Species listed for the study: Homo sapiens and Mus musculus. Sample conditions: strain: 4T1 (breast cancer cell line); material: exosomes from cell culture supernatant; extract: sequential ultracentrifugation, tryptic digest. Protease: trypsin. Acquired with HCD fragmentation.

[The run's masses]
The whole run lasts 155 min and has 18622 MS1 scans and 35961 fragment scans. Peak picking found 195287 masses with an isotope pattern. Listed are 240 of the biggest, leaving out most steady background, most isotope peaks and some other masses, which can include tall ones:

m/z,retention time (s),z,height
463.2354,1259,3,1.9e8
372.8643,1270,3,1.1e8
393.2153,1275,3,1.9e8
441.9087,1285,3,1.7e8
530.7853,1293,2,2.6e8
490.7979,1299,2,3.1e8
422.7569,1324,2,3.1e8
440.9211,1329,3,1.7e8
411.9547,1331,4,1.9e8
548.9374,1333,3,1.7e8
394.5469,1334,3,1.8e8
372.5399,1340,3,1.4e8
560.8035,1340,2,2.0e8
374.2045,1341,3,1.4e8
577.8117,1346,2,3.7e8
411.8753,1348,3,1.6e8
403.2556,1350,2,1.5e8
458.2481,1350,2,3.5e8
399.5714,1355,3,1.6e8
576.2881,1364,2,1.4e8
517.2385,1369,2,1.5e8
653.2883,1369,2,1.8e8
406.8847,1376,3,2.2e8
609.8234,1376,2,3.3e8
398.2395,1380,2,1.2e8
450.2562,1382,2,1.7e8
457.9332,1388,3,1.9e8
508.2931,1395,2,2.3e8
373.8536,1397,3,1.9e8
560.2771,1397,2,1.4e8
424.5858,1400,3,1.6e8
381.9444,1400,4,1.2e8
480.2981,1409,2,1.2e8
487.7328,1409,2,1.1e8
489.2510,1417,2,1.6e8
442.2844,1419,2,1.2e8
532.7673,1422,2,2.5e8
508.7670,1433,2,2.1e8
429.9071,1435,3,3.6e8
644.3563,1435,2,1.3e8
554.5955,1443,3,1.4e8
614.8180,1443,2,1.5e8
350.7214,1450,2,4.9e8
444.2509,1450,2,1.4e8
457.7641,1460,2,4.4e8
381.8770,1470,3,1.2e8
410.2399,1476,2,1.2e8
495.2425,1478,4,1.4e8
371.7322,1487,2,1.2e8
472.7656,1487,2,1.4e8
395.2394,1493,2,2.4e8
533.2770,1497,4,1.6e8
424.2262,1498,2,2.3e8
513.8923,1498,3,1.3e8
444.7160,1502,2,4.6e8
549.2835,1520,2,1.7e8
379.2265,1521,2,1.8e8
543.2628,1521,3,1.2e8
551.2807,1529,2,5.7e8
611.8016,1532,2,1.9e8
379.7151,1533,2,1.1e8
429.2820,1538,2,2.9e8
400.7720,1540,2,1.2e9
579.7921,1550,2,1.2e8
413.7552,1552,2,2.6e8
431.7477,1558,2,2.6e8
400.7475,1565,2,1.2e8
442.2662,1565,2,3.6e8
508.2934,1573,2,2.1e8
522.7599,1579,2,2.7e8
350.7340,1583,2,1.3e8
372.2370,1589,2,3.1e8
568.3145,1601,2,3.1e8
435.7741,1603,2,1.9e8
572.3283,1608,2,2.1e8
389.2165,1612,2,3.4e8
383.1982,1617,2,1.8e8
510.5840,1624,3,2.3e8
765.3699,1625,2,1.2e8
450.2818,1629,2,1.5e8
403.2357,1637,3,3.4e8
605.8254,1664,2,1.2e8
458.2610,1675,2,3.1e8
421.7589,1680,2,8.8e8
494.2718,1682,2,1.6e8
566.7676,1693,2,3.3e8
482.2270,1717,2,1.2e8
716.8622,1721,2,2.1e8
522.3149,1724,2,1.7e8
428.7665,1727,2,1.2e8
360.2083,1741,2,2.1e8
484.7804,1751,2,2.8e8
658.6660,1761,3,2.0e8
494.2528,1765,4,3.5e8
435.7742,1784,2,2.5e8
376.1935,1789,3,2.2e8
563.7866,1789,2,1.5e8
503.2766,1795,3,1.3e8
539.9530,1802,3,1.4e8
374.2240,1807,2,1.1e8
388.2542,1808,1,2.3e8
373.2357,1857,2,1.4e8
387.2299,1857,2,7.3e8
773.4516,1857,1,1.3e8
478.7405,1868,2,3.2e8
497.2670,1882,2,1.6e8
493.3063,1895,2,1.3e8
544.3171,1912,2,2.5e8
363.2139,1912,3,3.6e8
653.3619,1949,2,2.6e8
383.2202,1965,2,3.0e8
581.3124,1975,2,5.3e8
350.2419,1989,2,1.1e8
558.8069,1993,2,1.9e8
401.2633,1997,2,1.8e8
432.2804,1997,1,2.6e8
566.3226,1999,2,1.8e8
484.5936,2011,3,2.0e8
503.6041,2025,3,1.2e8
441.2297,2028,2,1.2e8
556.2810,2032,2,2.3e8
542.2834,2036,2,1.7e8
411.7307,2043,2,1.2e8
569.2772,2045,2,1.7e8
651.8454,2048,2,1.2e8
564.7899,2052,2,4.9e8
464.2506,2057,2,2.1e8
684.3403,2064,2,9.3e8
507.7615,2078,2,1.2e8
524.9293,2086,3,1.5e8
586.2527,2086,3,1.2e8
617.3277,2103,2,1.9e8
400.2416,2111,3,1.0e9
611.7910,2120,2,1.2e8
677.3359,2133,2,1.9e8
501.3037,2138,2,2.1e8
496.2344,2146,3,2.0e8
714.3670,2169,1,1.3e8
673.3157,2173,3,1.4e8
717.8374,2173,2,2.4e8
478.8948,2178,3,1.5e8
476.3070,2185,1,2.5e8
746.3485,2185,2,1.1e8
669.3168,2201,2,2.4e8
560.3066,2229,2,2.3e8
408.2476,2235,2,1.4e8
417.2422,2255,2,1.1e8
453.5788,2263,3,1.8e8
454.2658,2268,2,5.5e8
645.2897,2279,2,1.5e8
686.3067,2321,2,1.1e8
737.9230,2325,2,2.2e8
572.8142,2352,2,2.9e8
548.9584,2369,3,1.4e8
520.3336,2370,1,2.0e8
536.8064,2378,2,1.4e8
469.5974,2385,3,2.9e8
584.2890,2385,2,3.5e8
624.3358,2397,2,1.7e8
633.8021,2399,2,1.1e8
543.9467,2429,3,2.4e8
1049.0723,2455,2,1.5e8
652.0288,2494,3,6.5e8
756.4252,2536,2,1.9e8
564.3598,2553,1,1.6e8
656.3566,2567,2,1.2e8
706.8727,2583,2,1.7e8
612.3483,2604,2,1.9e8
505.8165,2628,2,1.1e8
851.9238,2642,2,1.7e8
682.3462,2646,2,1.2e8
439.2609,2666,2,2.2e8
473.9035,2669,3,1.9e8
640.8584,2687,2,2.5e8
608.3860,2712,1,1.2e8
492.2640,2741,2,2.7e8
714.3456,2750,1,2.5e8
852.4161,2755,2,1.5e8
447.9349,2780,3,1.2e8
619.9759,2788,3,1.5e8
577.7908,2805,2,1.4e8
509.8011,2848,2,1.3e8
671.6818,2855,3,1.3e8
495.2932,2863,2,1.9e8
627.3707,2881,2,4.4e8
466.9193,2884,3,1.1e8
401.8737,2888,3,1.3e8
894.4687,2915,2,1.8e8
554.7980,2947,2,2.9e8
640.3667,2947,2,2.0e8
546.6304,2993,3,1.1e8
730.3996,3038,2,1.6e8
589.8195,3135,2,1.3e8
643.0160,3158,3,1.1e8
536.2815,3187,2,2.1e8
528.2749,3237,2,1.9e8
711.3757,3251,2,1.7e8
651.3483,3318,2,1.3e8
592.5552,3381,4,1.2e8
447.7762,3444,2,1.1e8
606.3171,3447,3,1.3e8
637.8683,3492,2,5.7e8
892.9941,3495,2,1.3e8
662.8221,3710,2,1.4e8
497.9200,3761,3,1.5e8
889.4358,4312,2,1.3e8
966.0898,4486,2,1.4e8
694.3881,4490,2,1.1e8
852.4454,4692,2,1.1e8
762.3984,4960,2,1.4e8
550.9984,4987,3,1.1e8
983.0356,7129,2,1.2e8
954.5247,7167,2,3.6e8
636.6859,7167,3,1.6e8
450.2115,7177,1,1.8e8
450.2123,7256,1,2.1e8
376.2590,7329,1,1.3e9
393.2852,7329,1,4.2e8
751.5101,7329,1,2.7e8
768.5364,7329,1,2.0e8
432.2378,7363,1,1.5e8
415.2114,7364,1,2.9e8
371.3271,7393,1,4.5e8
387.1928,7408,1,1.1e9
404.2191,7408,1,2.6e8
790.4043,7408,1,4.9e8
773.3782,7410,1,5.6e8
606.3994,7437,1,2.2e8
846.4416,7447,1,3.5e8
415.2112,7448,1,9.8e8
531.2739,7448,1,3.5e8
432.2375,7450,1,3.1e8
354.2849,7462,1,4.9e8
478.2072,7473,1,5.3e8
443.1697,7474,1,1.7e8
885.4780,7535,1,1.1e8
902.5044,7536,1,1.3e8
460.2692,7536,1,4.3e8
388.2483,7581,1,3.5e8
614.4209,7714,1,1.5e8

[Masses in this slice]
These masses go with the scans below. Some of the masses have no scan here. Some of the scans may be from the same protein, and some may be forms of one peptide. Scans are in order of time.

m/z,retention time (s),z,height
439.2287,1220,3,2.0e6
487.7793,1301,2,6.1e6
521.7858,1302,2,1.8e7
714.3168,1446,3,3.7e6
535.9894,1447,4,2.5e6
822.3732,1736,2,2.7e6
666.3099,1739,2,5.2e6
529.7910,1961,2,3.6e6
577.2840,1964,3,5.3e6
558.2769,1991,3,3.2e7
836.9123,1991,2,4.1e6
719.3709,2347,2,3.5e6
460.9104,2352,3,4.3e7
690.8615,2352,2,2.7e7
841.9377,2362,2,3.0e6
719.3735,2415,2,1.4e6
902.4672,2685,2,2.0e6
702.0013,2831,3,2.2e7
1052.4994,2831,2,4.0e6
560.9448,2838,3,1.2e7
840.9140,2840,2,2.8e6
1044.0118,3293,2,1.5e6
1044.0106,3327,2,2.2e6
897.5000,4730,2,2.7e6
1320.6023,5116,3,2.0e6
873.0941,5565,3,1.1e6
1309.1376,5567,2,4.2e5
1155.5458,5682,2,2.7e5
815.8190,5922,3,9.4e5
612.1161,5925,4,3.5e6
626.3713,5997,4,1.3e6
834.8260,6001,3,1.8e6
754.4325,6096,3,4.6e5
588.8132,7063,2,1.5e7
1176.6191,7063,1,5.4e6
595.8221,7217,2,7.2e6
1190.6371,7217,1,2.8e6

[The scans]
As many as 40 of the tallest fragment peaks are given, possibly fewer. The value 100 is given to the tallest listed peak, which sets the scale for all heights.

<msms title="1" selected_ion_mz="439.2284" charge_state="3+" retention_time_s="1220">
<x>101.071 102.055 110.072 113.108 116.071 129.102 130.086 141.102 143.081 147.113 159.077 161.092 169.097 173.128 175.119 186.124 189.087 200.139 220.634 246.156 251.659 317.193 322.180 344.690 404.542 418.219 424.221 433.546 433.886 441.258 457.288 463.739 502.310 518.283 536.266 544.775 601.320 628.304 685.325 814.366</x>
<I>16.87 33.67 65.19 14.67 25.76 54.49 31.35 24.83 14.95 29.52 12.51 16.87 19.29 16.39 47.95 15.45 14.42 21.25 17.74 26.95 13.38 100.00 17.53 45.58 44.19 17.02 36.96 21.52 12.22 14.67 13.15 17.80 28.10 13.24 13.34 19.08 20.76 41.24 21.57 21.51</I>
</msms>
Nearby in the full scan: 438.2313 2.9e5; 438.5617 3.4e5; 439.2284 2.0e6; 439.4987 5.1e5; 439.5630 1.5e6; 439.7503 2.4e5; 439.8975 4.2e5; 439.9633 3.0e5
Matches:
1. NLREDGEK(cam)AAR, probability 0.90
Protein: Guanine nucleotide-binding protein G(i) subunit alpha-2 (Gnai2, P08752) (or a close relative)
Peaks accounted for:
102.055	Imm-E
143.081	int AA
175.119	y1
200.139	a2
246.156	y2
251.659	y4^2+
317.193	y3
344.690	y6^2+
502.310	y4
536.266	y9-17^2+
544.775	y9^2+
601.320	y10^2+
628.304	b5
685.325	b6
814.366	b7

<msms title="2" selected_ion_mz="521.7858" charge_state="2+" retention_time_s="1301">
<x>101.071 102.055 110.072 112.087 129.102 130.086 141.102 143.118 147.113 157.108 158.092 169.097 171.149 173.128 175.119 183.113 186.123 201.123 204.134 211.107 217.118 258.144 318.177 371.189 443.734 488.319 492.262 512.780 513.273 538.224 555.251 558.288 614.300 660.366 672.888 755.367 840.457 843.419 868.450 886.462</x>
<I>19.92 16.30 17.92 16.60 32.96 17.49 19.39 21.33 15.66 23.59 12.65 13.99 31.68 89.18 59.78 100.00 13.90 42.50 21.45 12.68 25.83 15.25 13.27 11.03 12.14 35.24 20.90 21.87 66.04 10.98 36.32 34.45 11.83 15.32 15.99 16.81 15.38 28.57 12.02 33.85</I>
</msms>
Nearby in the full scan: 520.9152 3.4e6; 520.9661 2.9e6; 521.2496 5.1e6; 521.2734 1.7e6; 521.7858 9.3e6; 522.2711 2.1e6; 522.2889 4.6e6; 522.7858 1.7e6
Matches:
1. RPEGDVTLR, probability 0.99
Protein: H-2 class I histocompatibility antigen, D-D alpha chain (H2-D1, P01900) (or a close relative)
Peaks accounted for:
102.055	Imm-E
112.087	Imm-R-17
157.108	y1-18
158.092	y1-17
175.119	y1
443.734	y8^2+
488.319	y4
512.780	precursor-18^2+
513.273	precursor-17^2+
538.224	b5-17
555.251	b5
660.366	y6
755.367	b7
840.457	a8
868.450	b8
886.462	y8

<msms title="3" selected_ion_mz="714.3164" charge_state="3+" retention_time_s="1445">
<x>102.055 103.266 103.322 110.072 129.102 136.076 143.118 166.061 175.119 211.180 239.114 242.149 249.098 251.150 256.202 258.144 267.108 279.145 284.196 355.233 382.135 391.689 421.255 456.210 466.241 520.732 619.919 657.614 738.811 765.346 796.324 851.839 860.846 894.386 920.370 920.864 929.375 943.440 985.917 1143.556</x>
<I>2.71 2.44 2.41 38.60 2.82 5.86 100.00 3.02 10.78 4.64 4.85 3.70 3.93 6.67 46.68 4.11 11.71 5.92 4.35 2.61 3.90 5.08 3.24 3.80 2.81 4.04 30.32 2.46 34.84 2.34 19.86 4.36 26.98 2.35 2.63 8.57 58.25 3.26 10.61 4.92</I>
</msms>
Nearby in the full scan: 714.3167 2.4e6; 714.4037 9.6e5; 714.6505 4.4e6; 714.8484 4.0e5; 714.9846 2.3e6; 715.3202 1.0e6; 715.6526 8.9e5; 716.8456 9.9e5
Matches:
1. (cam)-IIHEDGYSEEEC(cam)RQYR, probability 0.85
Protein: Guanine nucleotide-binding protein G(i) subunit alpha-2 (Gnai2, P08752)
Peaks accounted for:
102.055	Imm-E
110.072	Imm-H
136.076	Imm-Y
143.118	a1
175.119	y1
239.114	int HE-28
249.098	int HE-18
251.150	int IH
256.202	a2
267.108	int HE
284.196	b2
382.135	int HED
391.689	y5^2+
421.255	b3
456.210	y6^2+
466.241	y3
520.732	y7^2+
619.919	y14^3+
657.614	y15^3+
738.811	y11^2+
765.346	y5-17
796.324	y12^2+
851.839	y13-18^2+
860.846	y13^2+
894.386	y6-17
920.370	y14-18^2+
920.864	y14-17^2+
929.375	y14^2+
985.917	y15^2+

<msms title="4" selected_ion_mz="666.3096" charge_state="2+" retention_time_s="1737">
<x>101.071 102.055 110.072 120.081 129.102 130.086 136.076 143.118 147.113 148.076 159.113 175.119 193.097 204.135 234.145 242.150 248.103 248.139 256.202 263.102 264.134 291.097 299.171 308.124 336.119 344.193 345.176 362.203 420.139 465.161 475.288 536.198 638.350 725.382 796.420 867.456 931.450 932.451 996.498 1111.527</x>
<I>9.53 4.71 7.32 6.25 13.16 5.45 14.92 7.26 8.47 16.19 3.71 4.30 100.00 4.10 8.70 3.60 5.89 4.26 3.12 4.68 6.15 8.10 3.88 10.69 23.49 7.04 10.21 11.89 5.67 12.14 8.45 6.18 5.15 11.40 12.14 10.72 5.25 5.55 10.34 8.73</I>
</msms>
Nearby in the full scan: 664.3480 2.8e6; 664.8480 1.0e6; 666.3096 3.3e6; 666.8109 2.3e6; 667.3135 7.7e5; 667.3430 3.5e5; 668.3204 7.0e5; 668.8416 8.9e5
Matches:
1. (cam)-YDEAASYIQSK, probability 0.85
Protein: Guanine nucleotide-binding protein G(i) subunit alpha-2 (Gnai2, P08752)
Peaks accounted for:
101.071	Imm-Q
102.055	Imm-E
129.102	y1-18
130.086	y1-17
136.076	Imm-Y
147.113	y1
193.097	a1
234.145	y2
242.150	int IQ
308.124	a2
336.119	b2
344.193	y3-18
345.176	y3-17
362.203	y3
465.161	b3
475.288	y4
536.198	b4
638.350	y5
725.382	y6
796.420	y7
867.456	y8
996.498	y9
1111.527	y10

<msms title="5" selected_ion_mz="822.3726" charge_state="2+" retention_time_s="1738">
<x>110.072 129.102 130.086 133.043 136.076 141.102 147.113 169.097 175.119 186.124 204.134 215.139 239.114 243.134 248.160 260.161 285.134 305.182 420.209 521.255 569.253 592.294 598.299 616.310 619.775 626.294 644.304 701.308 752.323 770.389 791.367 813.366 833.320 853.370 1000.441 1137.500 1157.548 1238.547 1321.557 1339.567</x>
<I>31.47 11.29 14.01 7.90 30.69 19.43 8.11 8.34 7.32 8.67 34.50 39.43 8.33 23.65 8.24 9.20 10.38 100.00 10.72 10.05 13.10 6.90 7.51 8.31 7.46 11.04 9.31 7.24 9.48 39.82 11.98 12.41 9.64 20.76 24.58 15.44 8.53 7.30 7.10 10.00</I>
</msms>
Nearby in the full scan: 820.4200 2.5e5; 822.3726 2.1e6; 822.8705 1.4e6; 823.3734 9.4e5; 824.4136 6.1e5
Matches:
1. EIYTHFTC(cam)ATDTK(cam), probability 0.50
Protein: Guanine nucleotide-binding protein G(i) subunit alpha-2 (Gnai2, P08752) (or a close relative), if the peptide is right
Peaks accounted for:
110.072	Imm-H
133.043	Imm-C(cam)
136.076	Imm-Y
186.124	y1-18
204.134	y1
215.139	a2
239.114	int TH
243.134	b2
285.134	int HF
305.182	y2
420.209	y3
521.255	y4
569.253	y9^2+
592.294	y5
616.310	a5
619.775	y10^2+
626.294	b5-18
644.304	b5
701.308	y11^2+
752.323	y6
791.367	b6
813.366	precursor-18^2+
853.370	y7
1000.441	y8
1137.500	y9
1238.547	y10
1321.557	b11-18
1339.567	b11

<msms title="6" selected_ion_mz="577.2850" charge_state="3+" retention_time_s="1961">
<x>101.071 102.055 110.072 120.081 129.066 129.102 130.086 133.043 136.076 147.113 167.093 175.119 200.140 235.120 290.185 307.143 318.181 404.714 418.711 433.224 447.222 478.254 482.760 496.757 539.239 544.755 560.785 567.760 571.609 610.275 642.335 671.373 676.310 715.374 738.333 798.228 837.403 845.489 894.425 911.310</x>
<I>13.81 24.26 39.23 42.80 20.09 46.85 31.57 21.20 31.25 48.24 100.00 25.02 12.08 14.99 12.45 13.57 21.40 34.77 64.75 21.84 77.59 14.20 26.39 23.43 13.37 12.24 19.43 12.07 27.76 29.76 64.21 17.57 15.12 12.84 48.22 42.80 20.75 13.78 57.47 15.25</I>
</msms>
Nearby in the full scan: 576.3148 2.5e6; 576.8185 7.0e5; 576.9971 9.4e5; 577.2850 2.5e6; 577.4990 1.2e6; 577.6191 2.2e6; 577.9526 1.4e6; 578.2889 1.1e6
Matches:
1. RLWADH(cam)GVQAC(cam)FGR, probability 0.90
Protein: Guanine nucleotide-binding protein G(i) subunit alpha-2 (Gnai2, P08752)
Peaks accounted for:
101.071	Imm-Q
110.072	Imm-H
120.081	Imm-F
133.043	Imm-C(cam)
175.119	y1
418.711	b6^2+
447.222	b7^2+
496.757	b8^2+
539.239	y4
544.755	y9^2+
560.785	b9^2+
571.609	precursor-17^3+
610.275	y5
642.335	b5
738.333	y6
837.403	y7
894.425	y8

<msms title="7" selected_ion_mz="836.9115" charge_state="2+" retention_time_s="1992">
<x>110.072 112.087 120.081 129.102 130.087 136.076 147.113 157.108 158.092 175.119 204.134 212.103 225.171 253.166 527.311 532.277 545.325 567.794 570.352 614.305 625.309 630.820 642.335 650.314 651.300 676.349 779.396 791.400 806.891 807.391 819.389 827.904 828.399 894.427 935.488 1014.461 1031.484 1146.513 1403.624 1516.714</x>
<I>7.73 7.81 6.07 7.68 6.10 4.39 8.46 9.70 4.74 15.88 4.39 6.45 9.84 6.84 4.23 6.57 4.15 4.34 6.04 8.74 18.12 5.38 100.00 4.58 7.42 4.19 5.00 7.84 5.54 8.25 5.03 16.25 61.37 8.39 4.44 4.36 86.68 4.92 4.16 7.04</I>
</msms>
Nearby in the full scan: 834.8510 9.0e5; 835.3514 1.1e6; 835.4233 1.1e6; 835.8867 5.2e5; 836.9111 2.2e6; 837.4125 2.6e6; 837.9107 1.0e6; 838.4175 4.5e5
Against scan 6, the neutral mass is about 57.02 Da lighter. Shared peaks include scan 6's b5, y1 and y8. Moved by the same mass, divided by the ion's charge: that scan's b9^2+ to 532.277.
Matches:
1. RLWADHGVQAC(cam)FGR, probability 0.99
Protein: Guanine nucleotide-binding protein G(i) subunit alpha-2 (Gnai2, P08752)
Peaks accounted for:
110.072	Imm-H
112.087	Imm-R-17
120.081	Imm-F
157.108	y1-18
158.092	y1-17
175.119	y1
253.166	b2-17
527.311	b4
532.277	b9^2+
567.794	b10^2+
625.309	b5-17
642.335	b5
779.396	b6
819.389	b7-17
827.904	precursor-18^2+
828.399	precursor-17^2+
894.427	y8
935.488	b8
1014.461	y9-17
1031.484	y9
1146.513	y10
1403.624	y12
1516.714	y13

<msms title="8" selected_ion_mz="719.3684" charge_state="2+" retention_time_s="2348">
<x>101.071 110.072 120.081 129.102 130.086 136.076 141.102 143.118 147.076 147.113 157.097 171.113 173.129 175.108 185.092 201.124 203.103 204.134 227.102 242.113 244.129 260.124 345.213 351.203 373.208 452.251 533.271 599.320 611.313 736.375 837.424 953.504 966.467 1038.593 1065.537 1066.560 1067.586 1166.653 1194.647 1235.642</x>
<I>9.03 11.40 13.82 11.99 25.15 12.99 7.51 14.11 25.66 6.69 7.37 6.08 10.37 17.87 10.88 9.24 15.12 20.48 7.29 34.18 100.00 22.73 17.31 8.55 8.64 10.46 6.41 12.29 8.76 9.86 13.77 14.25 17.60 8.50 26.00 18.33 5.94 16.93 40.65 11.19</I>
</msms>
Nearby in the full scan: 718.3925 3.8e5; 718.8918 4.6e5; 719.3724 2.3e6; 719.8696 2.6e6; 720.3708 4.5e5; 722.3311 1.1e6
Matches: no reliable match

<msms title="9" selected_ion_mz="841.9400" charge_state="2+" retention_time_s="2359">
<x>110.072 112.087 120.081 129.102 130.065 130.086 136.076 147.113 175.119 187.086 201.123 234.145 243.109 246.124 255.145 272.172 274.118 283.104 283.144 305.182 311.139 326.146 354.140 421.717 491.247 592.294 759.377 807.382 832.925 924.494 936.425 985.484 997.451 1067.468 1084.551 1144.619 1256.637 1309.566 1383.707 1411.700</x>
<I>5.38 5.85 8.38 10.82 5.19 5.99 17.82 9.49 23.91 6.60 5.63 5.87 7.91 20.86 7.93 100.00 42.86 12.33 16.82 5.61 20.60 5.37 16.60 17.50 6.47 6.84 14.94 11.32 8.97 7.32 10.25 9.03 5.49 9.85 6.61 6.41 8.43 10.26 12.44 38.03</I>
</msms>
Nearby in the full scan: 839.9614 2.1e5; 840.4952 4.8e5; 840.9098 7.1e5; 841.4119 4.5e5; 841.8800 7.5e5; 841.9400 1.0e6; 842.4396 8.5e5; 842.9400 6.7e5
Matches:
1. YFVTAVSRPGFGEPR, probability 0.90
Protein: H-2 class I histocompatibility antigen, D-D alpha chain (H2-D1, P01900)
Peaks accounted for:
112.087	Imm-R-17
120.081	Imm-F
136.076	Imm-Y
175.119	y1
201.123	int VT
255.145	y2-17
272.172	y2
283.144	a2
311.139	b2
759.377	y7
832.925	precursor-18^2+
924.494	b8
985.484	y9-17
1084.551	y10-17
1256.637	y12-17
1383.707	a13
1411.700	b13
Apparently also in the isolation window: SWVNQMESQTGEASK (2+, m/z 841.38): y1 147.113, y2 234.145, b2 274.118, y3 305.182, y5 491.247, y6 592.294, y8 807.382, y9 936.425, y10 1067.468, y12 1309.566

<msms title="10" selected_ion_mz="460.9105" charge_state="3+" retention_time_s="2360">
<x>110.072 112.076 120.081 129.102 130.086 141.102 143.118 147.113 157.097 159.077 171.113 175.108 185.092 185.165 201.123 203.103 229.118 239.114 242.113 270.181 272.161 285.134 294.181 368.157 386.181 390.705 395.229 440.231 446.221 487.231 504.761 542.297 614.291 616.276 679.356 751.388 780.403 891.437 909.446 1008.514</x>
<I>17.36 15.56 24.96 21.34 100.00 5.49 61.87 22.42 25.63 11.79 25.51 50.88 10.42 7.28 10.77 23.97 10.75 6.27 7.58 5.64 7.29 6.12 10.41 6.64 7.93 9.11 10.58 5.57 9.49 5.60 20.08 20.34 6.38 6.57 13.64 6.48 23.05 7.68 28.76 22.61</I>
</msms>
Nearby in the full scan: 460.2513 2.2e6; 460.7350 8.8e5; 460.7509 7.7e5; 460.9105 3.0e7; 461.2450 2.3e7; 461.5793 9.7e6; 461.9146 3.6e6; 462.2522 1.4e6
Matches:
1. TTGIVETHFTFK, probability 0.99
Protein: Guanine nucleotide-binding protein G(i) subunit alpha-2 (Gnai2, P08752) (or a close relative)
Peaks accounted for:
110.072	Imm-H
120.081	Imm-F
129.102	y1-18
130.086	y1-17
143.118	int GI-28
147.113	y1
159.077	int TG
171.113	int GI
175.108	a2
185.092	b2-18
201.123	int VE-28
203.103	b2
229.118	int VE
239.114	int TH
242.113	b3-18
270.181	int GIV
272.161	int TGI
285.134	int HF
294.181	y2
368.157	int ETH
386.181	int THF
390.705	y6^2+
395.229	y3
446.221	y7-18^2+
487.231	int THFT
504.761	y8^2+
542.297	y4
679.356	y5
780.403	y6
891.437	y7-18
909.446	y7
1008.514	y8

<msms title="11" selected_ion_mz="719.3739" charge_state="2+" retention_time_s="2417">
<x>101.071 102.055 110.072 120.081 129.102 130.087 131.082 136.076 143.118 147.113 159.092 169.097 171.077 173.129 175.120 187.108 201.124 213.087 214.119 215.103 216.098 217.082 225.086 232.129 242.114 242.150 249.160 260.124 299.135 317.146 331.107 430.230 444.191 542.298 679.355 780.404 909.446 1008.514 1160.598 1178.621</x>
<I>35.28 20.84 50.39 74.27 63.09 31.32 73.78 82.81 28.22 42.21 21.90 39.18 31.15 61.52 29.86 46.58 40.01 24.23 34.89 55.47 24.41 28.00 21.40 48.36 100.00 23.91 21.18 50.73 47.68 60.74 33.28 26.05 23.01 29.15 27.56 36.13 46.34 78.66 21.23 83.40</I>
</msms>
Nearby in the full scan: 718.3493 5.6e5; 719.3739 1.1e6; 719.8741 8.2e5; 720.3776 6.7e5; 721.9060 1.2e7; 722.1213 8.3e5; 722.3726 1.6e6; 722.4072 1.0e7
Compared with scan 10, this peptide measures about 57.02 Da heavier. The peaks in common include scan 10's y1, y4, y5, y6, y7 and y8. Moved by the same mass: scan 10's b2 to 260.124.
Matches:
1. (cam)-TTGIVETHFTFK, probability 0.65
Protein: Guanine nucleotide-binding protein G(i) subunit alpha-2 (Gnai2, P08752) (or a close relative), if the peptide is right
Peaks accounted for:
102.055	Imm-E
110.072	Imm-H
120.081	Imm-F
129.102	y1-18
130.087	y1-17
131.082	a1
147.113	y1
232.129	a2
242.114	b2-18
260.124	b2
299.135	b3-18
317.146	b3
430.230	b4
542.298	y4
679.355	y5
780.404	y6
909.446	y7
1008.514	y8
1178.621	y10

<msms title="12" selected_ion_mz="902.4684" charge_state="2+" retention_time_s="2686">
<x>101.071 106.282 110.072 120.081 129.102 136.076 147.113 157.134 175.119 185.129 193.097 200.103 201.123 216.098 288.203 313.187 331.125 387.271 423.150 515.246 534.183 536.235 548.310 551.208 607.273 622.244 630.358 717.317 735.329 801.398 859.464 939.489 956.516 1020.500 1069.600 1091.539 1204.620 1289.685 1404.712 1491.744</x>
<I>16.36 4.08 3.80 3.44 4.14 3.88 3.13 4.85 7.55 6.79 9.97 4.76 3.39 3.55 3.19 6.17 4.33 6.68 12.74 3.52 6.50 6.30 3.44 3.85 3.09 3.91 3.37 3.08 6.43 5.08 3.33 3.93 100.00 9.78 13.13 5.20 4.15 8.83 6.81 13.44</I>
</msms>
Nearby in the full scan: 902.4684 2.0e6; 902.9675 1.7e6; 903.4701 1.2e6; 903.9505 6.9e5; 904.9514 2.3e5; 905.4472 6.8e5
Matches: unidentified

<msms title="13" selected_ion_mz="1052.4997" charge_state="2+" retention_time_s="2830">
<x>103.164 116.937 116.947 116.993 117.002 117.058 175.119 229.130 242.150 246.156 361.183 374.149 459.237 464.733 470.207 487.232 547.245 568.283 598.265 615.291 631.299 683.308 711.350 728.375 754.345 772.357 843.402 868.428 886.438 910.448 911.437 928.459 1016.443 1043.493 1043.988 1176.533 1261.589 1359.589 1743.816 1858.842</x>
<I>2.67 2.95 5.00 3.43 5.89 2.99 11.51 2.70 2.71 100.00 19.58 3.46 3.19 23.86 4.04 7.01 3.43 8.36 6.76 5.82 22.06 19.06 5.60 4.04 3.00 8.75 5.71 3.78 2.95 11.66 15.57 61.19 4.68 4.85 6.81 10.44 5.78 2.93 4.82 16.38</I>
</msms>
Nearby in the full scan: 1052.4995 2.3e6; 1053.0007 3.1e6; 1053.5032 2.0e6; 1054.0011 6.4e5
Matches:
1. AMGNLQIDFADPQRADDAR, probability 0.99
Protein: Guanine nucleotide-binding protein G(i) subunit alpha-2 (Gnai2, P08752)
Peaks accounted for:
175.119	y1
229.130	y2-17
242.150	int LQ
246.156	y2
361.183	y3
374.149	b4
459.237	a5
470.207	b5-17
487.232	b5
547.245	y5
568.283	int PQRAD
598.265	b6-17
615.291	b6
631.299	y11^2+
683.308	int PQRADD
711.350	b7-17
728.375	b7
843.402	b8
910.448	y8-18
911.437	y8-17
928.459	y8
1043.493	y9
1043.988	precursor-17^2+
1176.533	b11
1261.589	y11
1359.589	y12-17
1743.816	b16
1858.842	b17

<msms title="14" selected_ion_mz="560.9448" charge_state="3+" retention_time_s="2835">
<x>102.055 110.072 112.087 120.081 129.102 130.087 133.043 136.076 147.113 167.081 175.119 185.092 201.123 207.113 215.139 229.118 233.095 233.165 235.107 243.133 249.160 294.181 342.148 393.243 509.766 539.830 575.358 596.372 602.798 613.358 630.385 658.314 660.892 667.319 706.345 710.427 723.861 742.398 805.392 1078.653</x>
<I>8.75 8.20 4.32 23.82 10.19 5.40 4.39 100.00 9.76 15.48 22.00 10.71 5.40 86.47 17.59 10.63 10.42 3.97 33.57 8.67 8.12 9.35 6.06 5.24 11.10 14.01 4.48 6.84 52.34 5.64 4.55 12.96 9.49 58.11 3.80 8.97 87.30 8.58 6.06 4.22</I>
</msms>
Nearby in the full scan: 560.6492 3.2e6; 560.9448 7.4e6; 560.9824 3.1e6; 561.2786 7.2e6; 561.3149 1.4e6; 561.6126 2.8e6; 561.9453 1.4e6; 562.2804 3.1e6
Matches:
1. AYLEGEC(cam)VEWLRR, probability 0.99
Protein: H-2 class I histocompatibility antigen, D-D alpha chain (H2-D1, P01900) (or a close relative)
Peaks accounted for:
102.055	Imm-E
112.087	Imm-R-17
133.043	Imm-C(cam)
136.076	Imm-Y
175.119	y1
201.123	int VE-28
207.113	a2
215.139	int LE-28
229.118	int VE
235.107	b2
243.133	int LE
509.766	y7^2+
602.798	y9^2+
613.358	y4-17
630.385	y4
658.314	y10-18^2+
667.319	y10^2+
723.861	y11^2+
742.398	y5-17
805.392	y12^2+

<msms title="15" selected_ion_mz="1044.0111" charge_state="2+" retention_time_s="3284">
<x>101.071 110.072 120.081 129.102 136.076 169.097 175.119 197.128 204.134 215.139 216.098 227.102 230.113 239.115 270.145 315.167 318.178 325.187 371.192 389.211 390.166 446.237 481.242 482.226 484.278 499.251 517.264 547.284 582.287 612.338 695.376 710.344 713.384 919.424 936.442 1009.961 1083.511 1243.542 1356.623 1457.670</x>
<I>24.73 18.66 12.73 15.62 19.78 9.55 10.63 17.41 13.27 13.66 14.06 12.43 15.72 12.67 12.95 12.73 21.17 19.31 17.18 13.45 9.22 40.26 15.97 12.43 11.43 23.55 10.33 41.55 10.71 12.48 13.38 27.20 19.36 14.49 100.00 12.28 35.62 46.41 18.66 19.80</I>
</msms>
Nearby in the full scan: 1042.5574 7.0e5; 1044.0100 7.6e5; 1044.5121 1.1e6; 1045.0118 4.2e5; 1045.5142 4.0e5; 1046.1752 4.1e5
Matches: unassigned

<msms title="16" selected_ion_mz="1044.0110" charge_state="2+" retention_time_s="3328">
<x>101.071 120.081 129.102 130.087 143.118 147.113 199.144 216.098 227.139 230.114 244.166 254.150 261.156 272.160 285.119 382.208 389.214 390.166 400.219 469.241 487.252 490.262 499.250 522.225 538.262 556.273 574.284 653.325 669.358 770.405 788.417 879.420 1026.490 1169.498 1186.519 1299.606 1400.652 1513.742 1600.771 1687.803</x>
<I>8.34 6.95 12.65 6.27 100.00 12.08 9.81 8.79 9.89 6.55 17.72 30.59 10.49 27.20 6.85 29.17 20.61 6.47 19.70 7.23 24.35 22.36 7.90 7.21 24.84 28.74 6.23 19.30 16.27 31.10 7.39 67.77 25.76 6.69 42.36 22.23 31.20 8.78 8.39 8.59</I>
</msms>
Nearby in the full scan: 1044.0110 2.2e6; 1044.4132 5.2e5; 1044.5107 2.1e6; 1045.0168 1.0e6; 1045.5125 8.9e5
Matches:
1. (cam)-ITQSSLTIC(cam)FPEYTGANK, probability 0.70
Protein: Guanine nucleotide-binding protein G(i) subunit alpha-2 (Gnai2, P08752), if the peptide is right
Peaks accounted for:
101.071	Imm-Q
120.081	Imm-F
129.102	y1-18
130.087	y1-17
143.118	a1
147.113	y1
216.098	int QS
230.114	int TQ
244.166	a2
254.150	b2-18
261.156	y2
272.160	b2
382.208	b3-18
389.214	y4
390.166	int PEY
400.219	b3
469.241	b4-18
487.252	b4
490.262	y5
556.273	b5-18
574.284	b5
653.325	y6
669.358	b6-18
770.405	b7-18
788.417	b7
879.420	y8
1026.490	y9
1169.498	y10-17
1186.519	y10
1299.606	y11
1400.652	y12
1513.742	y13
1600.771	y14
1687.803	y15

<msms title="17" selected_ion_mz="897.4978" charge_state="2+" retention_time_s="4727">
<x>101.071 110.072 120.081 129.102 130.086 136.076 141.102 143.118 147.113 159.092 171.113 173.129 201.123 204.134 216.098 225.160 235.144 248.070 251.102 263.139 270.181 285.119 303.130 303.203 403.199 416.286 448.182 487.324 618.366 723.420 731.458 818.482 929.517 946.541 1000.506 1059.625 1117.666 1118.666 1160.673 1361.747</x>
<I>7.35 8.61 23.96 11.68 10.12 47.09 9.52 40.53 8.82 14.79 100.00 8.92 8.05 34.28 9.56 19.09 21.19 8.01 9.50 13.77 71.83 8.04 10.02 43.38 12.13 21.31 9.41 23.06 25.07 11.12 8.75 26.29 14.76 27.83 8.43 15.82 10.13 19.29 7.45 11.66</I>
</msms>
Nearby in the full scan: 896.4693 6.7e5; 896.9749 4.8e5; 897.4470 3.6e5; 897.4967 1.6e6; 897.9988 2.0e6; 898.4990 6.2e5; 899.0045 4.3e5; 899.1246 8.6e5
Matches: unknown

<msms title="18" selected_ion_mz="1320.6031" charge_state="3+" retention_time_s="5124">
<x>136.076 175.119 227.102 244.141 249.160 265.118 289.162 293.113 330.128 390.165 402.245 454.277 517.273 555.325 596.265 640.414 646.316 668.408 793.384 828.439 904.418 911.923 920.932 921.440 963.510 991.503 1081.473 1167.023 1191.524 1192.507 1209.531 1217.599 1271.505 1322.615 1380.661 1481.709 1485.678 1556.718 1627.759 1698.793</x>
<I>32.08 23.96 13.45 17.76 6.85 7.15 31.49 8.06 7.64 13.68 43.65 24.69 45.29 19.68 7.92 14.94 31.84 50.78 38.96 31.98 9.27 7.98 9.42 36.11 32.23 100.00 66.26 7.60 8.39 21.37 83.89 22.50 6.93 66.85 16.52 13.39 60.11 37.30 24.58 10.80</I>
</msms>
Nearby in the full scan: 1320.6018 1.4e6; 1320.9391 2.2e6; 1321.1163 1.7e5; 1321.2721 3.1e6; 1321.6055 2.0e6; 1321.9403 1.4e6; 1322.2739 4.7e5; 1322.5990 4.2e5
Matches:
1. RSPLTIC(cam)YPEYTGSNTYEEAAAYIQC(cam)QFEDLNR, probability 0.99
Protein: Guanine nucleotide-binding protein G(i) subunit alpha-3 (Gnai3, Q9DC51)
Peaks accounted for:
136.076	Imm-Y
175.119	y1
227.102	int PE
244.141	b2
265.118	int YT
289.162	y2
293.113	int EY
330.128	int EEA
390.165	int YPE
402.245	y3
454.277	b4
517.273	y4
555.325	b5
596.265	y9-18^2+
640.414	a6
646.316	y5
668.408	b6
793.384	y6
828.439	b7
904.418	y7-17
911.923	b16-18^2+
920.932	b16^2+
921.440	y7
963.510	a8
991.503	b8
1081.473	y8
1167.023	b20^2+
1191.524	y9-18
1192.507	y9-17
1209.531	y9
1217.599	b10
1322.615	y10
1380.661	b11
1481.709	b12
1485.678	y11
1556.718	y12
1627.759	y13
1698.793	y14

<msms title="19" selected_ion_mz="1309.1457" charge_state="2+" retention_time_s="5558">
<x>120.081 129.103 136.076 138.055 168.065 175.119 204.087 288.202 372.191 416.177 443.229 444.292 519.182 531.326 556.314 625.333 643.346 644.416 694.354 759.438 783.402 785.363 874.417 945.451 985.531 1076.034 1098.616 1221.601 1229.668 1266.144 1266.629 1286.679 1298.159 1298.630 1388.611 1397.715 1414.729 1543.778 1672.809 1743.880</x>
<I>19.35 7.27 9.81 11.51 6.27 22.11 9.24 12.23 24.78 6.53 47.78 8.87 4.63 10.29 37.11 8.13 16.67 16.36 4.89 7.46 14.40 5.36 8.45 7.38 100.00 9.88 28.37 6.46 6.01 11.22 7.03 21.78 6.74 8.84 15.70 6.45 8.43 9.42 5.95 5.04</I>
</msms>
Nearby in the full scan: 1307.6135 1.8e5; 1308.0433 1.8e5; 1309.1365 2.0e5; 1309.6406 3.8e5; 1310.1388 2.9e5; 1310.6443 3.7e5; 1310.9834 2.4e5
Matches:
1. (pyro)-QLFALSC(cam)AAEEQGMLPEDLSGVIR, probability 0.90
Protein: Guanine nucleotide-binding protein G(i) subunit alpha-2 (Gnai2, P08752)
Peaks accounted for:
120.081	Imm-F
175.119	y1
288.202	y2
372.191	b3
443.229	b4
444.292	y4
531.326	y5
556.314	b5
625.333	b6-18
643.346	b6
644.416	y6
759.438	y7
785.363	b7-18
874.417	b8
945.451	b9
985.531	y9
1098.616	y10
1229.668	y11
1286.679	y12
1388.611	b13
1397.715	y13-17
1414.729	y13
1543.778	y14
1672.809	y15

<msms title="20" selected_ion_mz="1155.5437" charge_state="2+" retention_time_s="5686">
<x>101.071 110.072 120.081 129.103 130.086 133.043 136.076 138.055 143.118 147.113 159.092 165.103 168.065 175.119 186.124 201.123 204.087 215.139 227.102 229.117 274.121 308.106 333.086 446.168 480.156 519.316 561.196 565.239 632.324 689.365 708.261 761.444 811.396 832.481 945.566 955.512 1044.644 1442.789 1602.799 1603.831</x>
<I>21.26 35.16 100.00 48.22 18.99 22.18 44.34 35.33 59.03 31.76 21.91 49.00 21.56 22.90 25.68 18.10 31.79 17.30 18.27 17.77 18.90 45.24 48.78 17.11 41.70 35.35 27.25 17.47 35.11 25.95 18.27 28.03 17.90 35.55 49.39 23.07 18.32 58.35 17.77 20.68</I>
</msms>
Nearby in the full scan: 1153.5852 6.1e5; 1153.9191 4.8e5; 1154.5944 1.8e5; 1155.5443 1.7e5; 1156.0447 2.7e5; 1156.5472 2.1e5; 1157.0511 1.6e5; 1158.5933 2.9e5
Matches:
1. FC(cam)GDLDC(cam)PDWVLAEISTLAK, probability 0.99
Protein: COMM domain-containing protein 4 (Commd4, Q9CQ02)
Peaks accounted for:
120.081	Imm-F
129.103	y1-18
130.086	y1-17
133.043	Imm-C(cam)
147.113	y1
159.092	Imm-W
201.123	y2-17
215.139	int TL
229.117	int DL
308.106	b2
333.086	int C(cam)GD
446.168	int C(cam)GDL
480.156	b4
519.316	y5
708.261	b6
761.444	y7
832.481	y8
945.566	y9
1044.644	y10
1442.789	y13
1602.799	y14

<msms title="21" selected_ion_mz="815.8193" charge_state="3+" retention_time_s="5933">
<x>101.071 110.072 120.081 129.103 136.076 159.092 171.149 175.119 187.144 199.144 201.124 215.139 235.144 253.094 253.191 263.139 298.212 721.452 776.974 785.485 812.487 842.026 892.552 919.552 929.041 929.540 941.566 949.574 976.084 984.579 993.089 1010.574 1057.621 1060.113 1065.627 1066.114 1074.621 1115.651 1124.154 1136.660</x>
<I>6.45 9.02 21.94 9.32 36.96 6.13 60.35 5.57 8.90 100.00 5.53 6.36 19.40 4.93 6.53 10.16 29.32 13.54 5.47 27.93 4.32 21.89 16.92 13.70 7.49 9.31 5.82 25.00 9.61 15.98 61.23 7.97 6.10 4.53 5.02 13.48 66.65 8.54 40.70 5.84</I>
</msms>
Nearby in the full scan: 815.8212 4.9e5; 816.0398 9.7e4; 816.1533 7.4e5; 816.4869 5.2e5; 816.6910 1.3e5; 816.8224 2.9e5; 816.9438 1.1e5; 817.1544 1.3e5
Matches:
1. VVVYSNTIQSIIAIIRAMGRLK, probability 0.90
Protein: Guanine nucleotide-binding protein G(i) subunit alpha-3 (Gnai3, Q9DC51)
Peaks accounted for:
101.071	Imm-Q
129.103	y1-18
136.076	Imm-Y
171.149	a2
187.144	int TI-28
199.144	b2
201.124	int SI
215.139	int TI
235.144	int VY-28
263.139	int VY
298.212	b3
721.452	y13^2+
776.974	y14-17^2+
785.485	y14^2+
842.026	y15^2+
892.552	y16^2+
949.574	y17^2+
984.579	y18-17^2+
993.089	y18^2+
1066.114	y19-17^2+
1074.621	y19^2+
1115.651	y20-17^2+
1124.154	y20^2+

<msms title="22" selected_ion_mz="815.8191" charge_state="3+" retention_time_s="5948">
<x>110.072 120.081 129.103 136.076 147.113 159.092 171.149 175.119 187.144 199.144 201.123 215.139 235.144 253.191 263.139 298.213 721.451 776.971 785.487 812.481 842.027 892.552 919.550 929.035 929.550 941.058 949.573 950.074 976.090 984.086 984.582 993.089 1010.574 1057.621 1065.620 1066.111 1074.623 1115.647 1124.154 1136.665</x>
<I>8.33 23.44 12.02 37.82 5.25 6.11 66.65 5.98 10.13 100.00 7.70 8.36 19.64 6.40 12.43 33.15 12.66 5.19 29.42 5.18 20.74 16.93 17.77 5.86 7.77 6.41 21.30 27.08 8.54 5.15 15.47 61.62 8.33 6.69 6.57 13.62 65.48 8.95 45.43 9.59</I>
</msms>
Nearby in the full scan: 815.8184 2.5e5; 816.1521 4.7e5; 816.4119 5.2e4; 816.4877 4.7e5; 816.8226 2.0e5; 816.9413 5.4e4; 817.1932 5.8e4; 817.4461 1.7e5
The same precursor as scan 21 and at about the same time. Recurring here: scan 21's y13^2+, y14^2+, y15^2+, y16^2+, y17^2+, y18^2+, y19^2+ and y20^2+.
Matches:
1. VVVYSNTIQSIIAIIRAMGRLK, probability 0.90
Protein: Guanine nucleotide-binding protein G(i) subunit alpha-3 (Gnai3, Q9DC51)
Peaks accounted for:
129.103	y1-18
136.076	Imm-Y
147.113	y1
171.149	a2
187.144	int TI-28
199.144	b2
201.123	int SI
215.139	int TI
235.144	int VY-28
263.139	int VY
298.213	b3
721.451	y13^2+
776.971	y14-17^2+
785.487	y14^2+
842.027	y15^2+
892.552	y16^2+
941.058	y17-17^2+
949.573	y17^2+
950.074	y17^2+ iso1
984.086	y18-18^2+
984.582	y18-17^2+
993.089	y18^2+
1065.620	y19-18^2+
1066.111	y19-17^2+
1074.623	y19^2+
1115.647	y20-17^2+
1124.154	y20^2+

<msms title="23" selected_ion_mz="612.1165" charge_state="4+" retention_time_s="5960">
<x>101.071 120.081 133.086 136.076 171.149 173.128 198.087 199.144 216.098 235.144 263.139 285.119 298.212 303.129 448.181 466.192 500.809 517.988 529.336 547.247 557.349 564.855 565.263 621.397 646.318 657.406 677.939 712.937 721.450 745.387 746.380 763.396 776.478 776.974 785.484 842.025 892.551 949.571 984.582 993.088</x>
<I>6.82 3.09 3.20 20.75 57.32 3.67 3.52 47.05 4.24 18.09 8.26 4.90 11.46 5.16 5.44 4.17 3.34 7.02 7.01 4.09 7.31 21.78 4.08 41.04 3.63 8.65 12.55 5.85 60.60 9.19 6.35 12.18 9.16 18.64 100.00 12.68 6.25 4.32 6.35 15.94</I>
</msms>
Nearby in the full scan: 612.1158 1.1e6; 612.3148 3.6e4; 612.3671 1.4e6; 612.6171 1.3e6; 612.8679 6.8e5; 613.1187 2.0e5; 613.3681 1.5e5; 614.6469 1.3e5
Same neutral mass as scan 21, at another charge and at about the same time. Shared peaks include that scan's b2, b3, y13^2+, y14^2+, y15^2+, y16^2+, y17^2+ and y18^2+.
Matches:
1. VVVYSNTIQSIIAIIRAMGRLK, probability 0.99
Protein: Guanine nucleotide-binding protein G(i) subunit alpha-3 (Gnai3, Q9DC51)
Peaks accounted for:
101.071	Imm-Q
136.076	Imm-Y
171.149	a2
198.087	int NT-18
199.144	b2
216.098	int NT
235.144	int VY-28
263.139	int VY
285.119	int SNT-18
298.212	b3
303.129	int SNT
466.192	int YSNT
529.336	y9^2+
564.855	y10^2+
621.397	y11^2+
677.939	y12^2+
712.937	y13-17^2+
721.450	y13^2+
745.387	b7-18
763.396	b7
776.478	y14-18^2+
776.974	y14-17^2+
785.484	y14^2+
842.025	y15^2+
892.551	y16^2+
949.571	y17^2+
984.582	y18-17^2+
993.088	y18^2+

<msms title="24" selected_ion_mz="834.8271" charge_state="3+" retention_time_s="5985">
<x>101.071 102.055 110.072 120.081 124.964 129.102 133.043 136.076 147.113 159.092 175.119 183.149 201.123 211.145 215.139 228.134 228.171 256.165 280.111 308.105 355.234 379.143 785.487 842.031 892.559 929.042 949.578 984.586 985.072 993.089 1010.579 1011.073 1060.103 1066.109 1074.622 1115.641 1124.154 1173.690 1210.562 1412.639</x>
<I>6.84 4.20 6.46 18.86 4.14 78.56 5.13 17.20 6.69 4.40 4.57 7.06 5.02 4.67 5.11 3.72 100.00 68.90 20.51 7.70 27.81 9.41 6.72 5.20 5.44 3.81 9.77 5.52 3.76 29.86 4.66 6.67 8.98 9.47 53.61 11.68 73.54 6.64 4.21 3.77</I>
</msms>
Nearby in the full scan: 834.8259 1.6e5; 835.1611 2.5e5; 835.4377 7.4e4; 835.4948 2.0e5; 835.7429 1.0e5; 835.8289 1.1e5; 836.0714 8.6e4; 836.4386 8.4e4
Matches:
1. (cam)-VVVYSNTIQSIIAIIRAMGRLK, probability 0.35
Protein: Guanine nucleotide-binding protein G(i) subunit alpha-3 (Gnai3, Q9DC51), if the peptide is right
Peaks accounted for:
101.071	Imm-Q
129.102	a1
136.076	Imm-Y
147.113	y1
201.123	int SI
215.139	int TI
228.171	a2
256.165	b2
355.234	b3
785.487	y14^2+
842.031	y15^2+
892.559	y16^2+
949.578	y17^2+
984.586	y18-17^2+
993.089	y18^2+
1066.109	y19-17^2+
1074.622	y19^2+
1115.641	y20-17^2+
1124.154	y20^2+
1173.690	y21^2+

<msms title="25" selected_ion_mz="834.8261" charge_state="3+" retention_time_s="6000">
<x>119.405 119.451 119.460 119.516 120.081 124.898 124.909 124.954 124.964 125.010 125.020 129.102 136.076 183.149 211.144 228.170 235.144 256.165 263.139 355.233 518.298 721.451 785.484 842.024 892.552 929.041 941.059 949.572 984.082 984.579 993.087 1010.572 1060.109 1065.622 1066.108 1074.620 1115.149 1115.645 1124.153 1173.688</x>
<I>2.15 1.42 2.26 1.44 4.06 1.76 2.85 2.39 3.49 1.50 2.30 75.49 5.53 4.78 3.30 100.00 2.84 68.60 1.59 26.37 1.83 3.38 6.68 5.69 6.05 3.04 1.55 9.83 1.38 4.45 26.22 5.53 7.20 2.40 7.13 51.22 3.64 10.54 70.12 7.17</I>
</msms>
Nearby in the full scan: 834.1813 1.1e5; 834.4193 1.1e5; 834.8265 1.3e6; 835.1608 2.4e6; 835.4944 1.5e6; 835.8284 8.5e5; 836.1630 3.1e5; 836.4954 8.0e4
Matches:
1. (cam)-VVVYSNTIQSIIAIIRAMGRLK, probability 0.35
Protein: Guanine nucleotide-binding protein G(i) subunit alpha-3 (Gnai3, Q9DC51), if the peptide is right
Peaks accounted for:
129.102	a1
136.076	Imm-Y
228.170	a2
235.144	int VY-28
256.165	b2
263.139	int VY
355.233	b3
518.298	b4
721.451	y13^2+
785.484	y14^2+
842.024	y15^2+
892.552	y16^2+
941.059	b17-18^2+
949.572	y17^2+
984.082	y18-18^2+
984.579	y18-17^2+
993.087	y18^2+
1065.622	y19-18^2+
1066.108	y19-17^2+
1074.620	y19^2+
1115.149	y20-18^2+
1115.645	y20-17^2+
1124.153	y20^2+
1173.688	y21^2+

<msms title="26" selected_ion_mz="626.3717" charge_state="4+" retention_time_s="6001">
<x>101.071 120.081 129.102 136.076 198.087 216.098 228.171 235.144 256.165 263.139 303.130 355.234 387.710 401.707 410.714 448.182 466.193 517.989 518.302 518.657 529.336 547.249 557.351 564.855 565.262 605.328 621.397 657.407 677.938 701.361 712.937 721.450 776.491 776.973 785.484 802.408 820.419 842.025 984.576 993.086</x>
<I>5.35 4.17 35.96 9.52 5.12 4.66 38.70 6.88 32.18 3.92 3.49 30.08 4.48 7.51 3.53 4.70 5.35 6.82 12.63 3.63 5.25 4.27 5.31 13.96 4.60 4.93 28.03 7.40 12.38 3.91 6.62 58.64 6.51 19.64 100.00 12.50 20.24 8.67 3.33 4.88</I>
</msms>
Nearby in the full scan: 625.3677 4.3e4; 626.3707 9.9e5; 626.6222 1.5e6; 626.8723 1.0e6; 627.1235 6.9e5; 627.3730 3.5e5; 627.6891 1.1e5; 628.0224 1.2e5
Against scan 23, this peptide measures about 57.02 Da heavier. Shared peaks include scan 23's y9^2+, y10^2+, y11^2+, y12^2+, y13^2+, y14^2+, y15^2+ and y18^2+. Shifted by that mass: scan 23's b2 to 256.165, b3 to 355.234, b7 to 820.419.
Matches:
1. (cam)-VVVYSNTIQSIIAIIRAMGRLK, probability 0.75
Protein: Guanine nucleotide-binding protein G(i) subunit alpha-3 (Gnai3, Q9DC51), if the peptide is right
Peaks accounted for:
101.071	Imm-Q
129.102	a1
136.076	Imm-Y
198.087	int NT-18
216.098	int NT
228.171	a2
235.144	int VY-28
256.165	b2
263.139	int VY
303.130	int SNT
355.234	b3
466.193	int YSNT
529.336	y9^2+
564.855	y10^2+
605.328	b5
621.397	y11^2+
677.938	y12^2+
701.361	b6-18
712.937	y13-17^2+
721.450	y13^2+
776.973	y14-17^2+
785.484	y14^2+
802.408	b7-18
820.419	b7
842.025	y15^2+
984.576	y18-17^2+
993.086	y18^2+

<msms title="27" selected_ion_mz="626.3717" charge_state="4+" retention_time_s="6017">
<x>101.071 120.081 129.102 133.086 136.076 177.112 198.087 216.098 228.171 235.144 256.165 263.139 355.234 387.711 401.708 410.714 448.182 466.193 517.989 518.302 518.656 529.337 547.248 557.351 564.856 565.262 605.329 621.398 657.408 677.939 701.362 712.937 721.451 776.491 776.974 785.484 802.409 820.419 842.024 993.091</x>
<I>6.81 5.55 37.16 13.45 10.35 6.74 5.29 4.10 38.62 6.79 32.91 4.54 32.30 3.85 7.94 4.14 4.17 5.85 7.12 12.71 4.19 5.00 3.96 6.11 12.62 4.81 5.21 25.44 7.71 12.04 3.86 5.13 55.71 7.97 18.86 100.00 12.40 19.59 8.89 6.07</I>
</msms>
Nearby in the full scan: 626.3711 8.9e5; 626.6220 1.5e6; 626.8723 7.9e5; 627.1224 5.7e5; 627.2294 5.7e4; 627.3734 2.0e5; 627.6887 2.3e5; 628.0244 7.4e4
Against scan 23, this peptide measures about 57.02 Da heavier. Shared peaks include that scan's y9^2+, y10^2+, y11^2+, y12^2+, y13^2+, y14^2+, y15^2+ and y18^2+. Moved by the same mass: scan 23's b2 to 256.165, b3 to 355.234, b7 to 820.419.
Matches:
1. (cam)-VVVYSNTIQSIIAIIRAMGRLK, probability 0.75
Protein: Guanine nucleotide-binding protein G(i) subunit alpha-3 (Gnai3, Q9DC51), if the peptide is right
Peaks accounted for:
101.071	Imm-Q
129.102	a1
136.076	Imm-Y
198.087	int NT-18
216.098	int NT
228.171	a2
235.144	int VY-28
256.165	b2
263.139	int VY
355.234	b3
466.193	int YSNT
518.302	b4
529.337	y9^2+
564.856	y10^2+
605.329	b5
621.398	y11^2+
677.939	y12^2+
701.362	b6-18
712.937	y13-17^2+
721.451	y13^2+
776.974	y14-17^2+
785.484	y14^2+
802.409	b7-18
820.419	b7
842.024	y15^2+
993.091	y18^2+

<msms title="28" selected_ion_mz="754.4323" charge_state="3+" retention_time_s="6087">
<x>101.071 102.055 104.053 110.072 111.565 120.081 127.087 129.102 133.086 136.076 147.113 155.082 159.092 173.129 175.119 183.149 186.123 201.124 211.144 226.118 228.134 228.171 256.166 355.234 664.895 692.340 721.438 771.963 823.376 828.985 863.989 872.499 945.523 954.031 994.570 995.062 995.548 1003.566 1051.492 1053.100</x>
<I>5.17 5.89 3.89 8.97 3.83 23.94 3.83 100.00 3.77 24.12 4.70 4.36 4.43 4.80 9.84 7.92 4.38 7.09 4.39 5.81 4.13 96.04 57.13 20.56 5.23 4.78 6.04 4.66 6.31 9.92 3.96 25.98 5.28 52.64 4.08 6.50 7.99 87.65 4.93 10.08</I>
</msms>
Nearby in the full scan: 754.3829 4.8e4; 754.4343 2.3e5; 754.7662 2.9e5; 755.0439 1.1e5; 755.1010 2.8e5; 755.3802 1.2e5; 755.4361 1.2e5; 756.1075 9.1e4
Matches:
1. (cam)-VVVYSNTIQSIIAIIRAMGR, probability 0.35
Protein: Guanine nucleotide-binding protein G(i) subunit alpha-3 (Gnai3, Q9DC51), if the peptide is right
Peaks accounted for:
101.071	Imm-Q
104.053	Imm-M
129.102	a1
136.076	Imm-Y
173.129	int SI-28
175.119	y1
201.124	int SI
228.171	a2
256.166	b2
355.234	b3
664.895	y12^2+
721.438	y13^2+
771.963	y14^2+
828.985	y15^2+
863.989	y16-17^2+
872.499	y16^2+
945.523	y17-17^2+
954.031	y17^2+
1003.566	y18^2+
1053.100	y19^2+

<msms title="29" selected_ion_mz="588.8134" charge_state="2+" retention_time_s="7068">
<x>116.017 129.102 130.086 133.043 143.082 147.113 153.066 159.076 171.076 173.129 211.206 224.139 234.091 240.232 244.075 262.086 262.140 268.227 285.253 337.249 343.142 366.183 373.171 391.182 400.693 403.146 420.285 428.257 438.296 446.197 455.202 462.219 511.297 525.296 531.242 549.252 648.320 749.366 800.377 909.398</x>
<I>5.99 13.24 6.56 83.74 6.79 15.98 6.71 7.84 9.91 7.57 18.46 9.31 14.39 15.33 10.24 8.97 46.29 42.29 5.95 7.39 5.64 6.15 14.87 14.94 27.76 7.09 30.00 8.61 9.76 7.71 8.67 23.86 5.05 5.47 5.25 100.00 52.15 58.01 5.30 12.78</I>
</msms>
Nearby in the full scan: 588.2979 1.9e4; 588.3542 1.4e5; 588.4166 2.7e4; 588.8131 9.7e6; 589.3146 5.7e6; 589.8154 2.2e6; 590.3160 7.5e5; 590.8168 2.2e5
Matches:
1. (myr)-GC(cam)TVSAEDK, probability 0.90
Protein: Guanine nucleotide-binding protein G(i) subunit alpha-2 (Gnai2, P08752)
Peaks accounted for:
129.102	y1-18
130.086	y1-17
133.043	Imm-C(cam)
147.113	y1
159.076	int SA
234.091	int C(cam)T-28
240.232	a1
244.075	int C(cam)T-18
262.086	int C(cam)T
262.140	y2
268.227	b1
366.183	y7-18^2+
373.171	y3-18
391.182	y3
403.146	int SAED
428.257	b2
446.197	y8-18^2+
455.202	y8^2+
462.219	y4
511.297	b3-18
531.242	y5-18
549.252	y5
648.320	y6
749.366	y7
909.398	y8

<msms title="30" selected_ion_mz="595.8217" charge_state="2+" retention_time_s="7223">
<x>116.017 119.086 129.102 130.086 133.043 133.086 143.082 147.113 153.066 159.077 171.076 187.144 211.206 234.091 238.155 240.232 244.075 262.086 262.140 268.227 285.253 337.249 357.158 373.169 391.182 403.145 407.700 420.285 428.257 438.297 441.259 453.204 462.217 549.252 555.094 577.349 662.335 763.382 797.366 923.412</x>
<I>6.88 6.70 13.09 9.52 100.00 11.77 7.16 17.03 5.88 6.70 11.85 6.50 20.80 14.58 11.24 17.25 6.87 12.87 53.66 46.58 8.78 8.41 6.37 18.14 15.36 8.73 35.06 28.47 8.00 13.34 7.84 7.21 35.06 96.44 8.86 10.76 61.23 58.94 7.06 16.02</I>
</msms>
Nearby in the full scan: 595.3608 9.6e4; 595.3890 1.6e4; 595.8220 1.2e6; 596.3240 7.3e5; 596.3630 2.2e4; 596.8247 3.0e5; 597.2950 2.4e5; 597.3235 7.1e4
Matches:
1. (myr)-GC(cam)TLSAEDK, probability 0.90
Protein: Guanine nucleotide-binding protein G(i) subunit alpha-3 (Gnai3, Q9DC51) (or a close relative)
Peaks accounted for:
129.102	y1-18
130.086	y1-17
133.043	Imm-C(cam)
147.113	y1
159.077	int SA
234.091	int C(cam)T-28
240.232	a1
244.075	int C(cam)T-18
262.086	int C(cam)T
262.140	y2
268.227	b1
373.169	y3-18
391.182	y3
403.145	int SAED
428.257	b2
453.204	y8-18^2+
462.217	y4
549.252	y5
662.335	y6
763.382	y7
923.412	y8

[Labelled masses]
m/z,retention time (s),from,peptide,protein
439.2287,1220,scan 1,NLREDGEK(cam)AAR,Gnai2 (or a close relative)
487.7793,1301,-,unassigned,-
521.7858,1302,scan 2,RPEGDVTLR,H2-D1 (or a close relative)
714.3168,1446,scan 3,(cam)-IIHEDGYSEEEC(cam)RQYR,Gnai2
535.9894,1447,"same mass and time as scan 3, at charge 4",(cam)-IIHEDGYSEEEC(cam)RQYR,Gnai2
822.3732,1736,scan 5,EIYTHFTC(cam)ATDTK(cam) (uncertain),"Gnai2 (or a close relative), if the peptide is right"
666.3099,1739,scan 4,(cam)-YDEAASYIQSK,Gnai2
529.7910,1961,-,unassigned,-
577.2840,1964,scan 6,RLWADH(cam)GVQAC(cam)FGR,Gnai2
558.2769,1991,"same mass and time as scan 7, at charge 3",RLWADHGVQAC(cam)FGR,Gnai2
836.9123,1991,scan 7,RLWADHGVQAC(cam)FGR,Gnai2
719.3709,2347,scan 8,unassigned,-
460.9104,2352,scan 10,TTGIVETHFTFK,Gnai2 (or a close relative)
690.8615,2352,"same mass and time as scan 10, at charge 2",TTGIVETHFTFK,Gnai2 (or a close relative)
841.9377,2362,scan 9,YFVTAVSRPGFGEPR,H2-D1
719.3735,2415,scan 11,(cam)-TTGIVETHFTFK (uncertain),"Gnai2 (or a close relative), if the peptide is right"
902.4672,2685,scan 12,unassigned,-
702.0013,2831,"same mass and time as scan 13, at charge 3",AMGNLQIDFADPQRADDAR,Gnai2
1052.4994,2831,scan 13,AMGNLQIDFADPQRADDAR,Gnai2
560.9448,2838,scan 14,AYLEGEC(cam)VEWLRR,H2-D1 (or a close relative)
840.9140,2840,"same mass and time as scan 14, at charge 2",AYLEGEC(cam)VEWLRR,H2-D1 (or a close relative)
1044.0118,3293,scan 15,unassigned,-
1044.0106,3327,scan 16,(cam)-ITQSSLTIC(cam)FPEYTGANK (uncertain),"Gnai2, if the peptide is right"
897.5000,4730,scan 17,unassigned,-
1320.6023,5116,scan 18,RSPLTIC(cam)YPEYTGSNTYEEAAAYIQC(cam)QFEDLNR,Gnai3
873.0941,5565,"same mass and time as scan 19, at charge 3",(pyro)-QLFALSC(cam)AAEEQGMLPEDLSGVIR,Gnai2
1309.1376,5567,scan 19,(pyro)-QLFALSC(cam)AAEEQGMLPEDLSGVIR,Gnai2
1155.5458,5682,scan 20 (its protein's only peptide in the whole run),FC(cam)GDLDC(cam)PDWVLAEISTLAK,Commd4 (rests on one peptide)
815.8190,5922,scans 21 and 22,VVVYSNTIQSIIAIIRAMGRLK,Gnai3
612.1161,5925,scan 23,VVVYSNTIQSIIAIIRAMGRLK,Gnai3
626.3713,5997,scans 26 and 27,(cam)-VVVYSNTIQSIIAIIRAMGRLK (uncertain),"Gnai3, if the peptide is right"
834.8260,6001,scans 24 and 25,(cam)-VVVYSNTIQSIIAIIRAMGRLK (only a guess),"Gnai3, if the peptide is right"
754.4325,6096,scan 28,(cam)-VVVYSNTIQSIIAIIRAMGR (only a guess),"Gnai3, if the peptide is right"
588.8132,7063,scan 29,(myr)-GC(cam)TVSAEDK,Gnai2
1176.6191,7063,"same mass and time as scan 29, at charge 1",(myr)-GC(cam)TVSAEDK,Gnai2
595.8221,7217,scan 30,(myr)-GC(cam)TLSAEDK,Gnai3 (or a close relative)
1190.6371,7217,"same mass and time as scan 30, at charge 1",(myr)-GC(cam)TLSAEDK,Gnai3 (or a close relative)

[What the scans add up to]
- Scans 1, 3, 4, 6, 7, 10, 13, 19 and 29: 8 peptides of Guanine nucleotide-binding protein G(i) subunit alpha-2 (Gnai2, P08752). These scans cover residues 2-10, 22-32, 55-70, 87-143, 182-193 and 297-307 of its 355 residues. 2 of the peptides could also come from a close relative. Scans 5, 11 and 16 may belong here too.
- Scans 2, 9 and 14: 3 peptides of H-2 class I histocompatibility antigen, D-D alpha chain (H2-D1, P01900). These scans cover residues 31-45, 182-194 and 218-226 of its 365 residues. 2 of the peptides could also come from a close relative.
- Scans 18, 21, 22, 23 and 30: 3 peptides of Guanine nucleotide-binding protein G(i) subunit alpha-3 (Gnai3, Q9DC51). These scans cover residues 2-10, 71-92 and 280-312 of its 354 residues. 1 of the peptides could also come from a close relative. Scans 24, 25, 26, 27 and 28 may belong here too.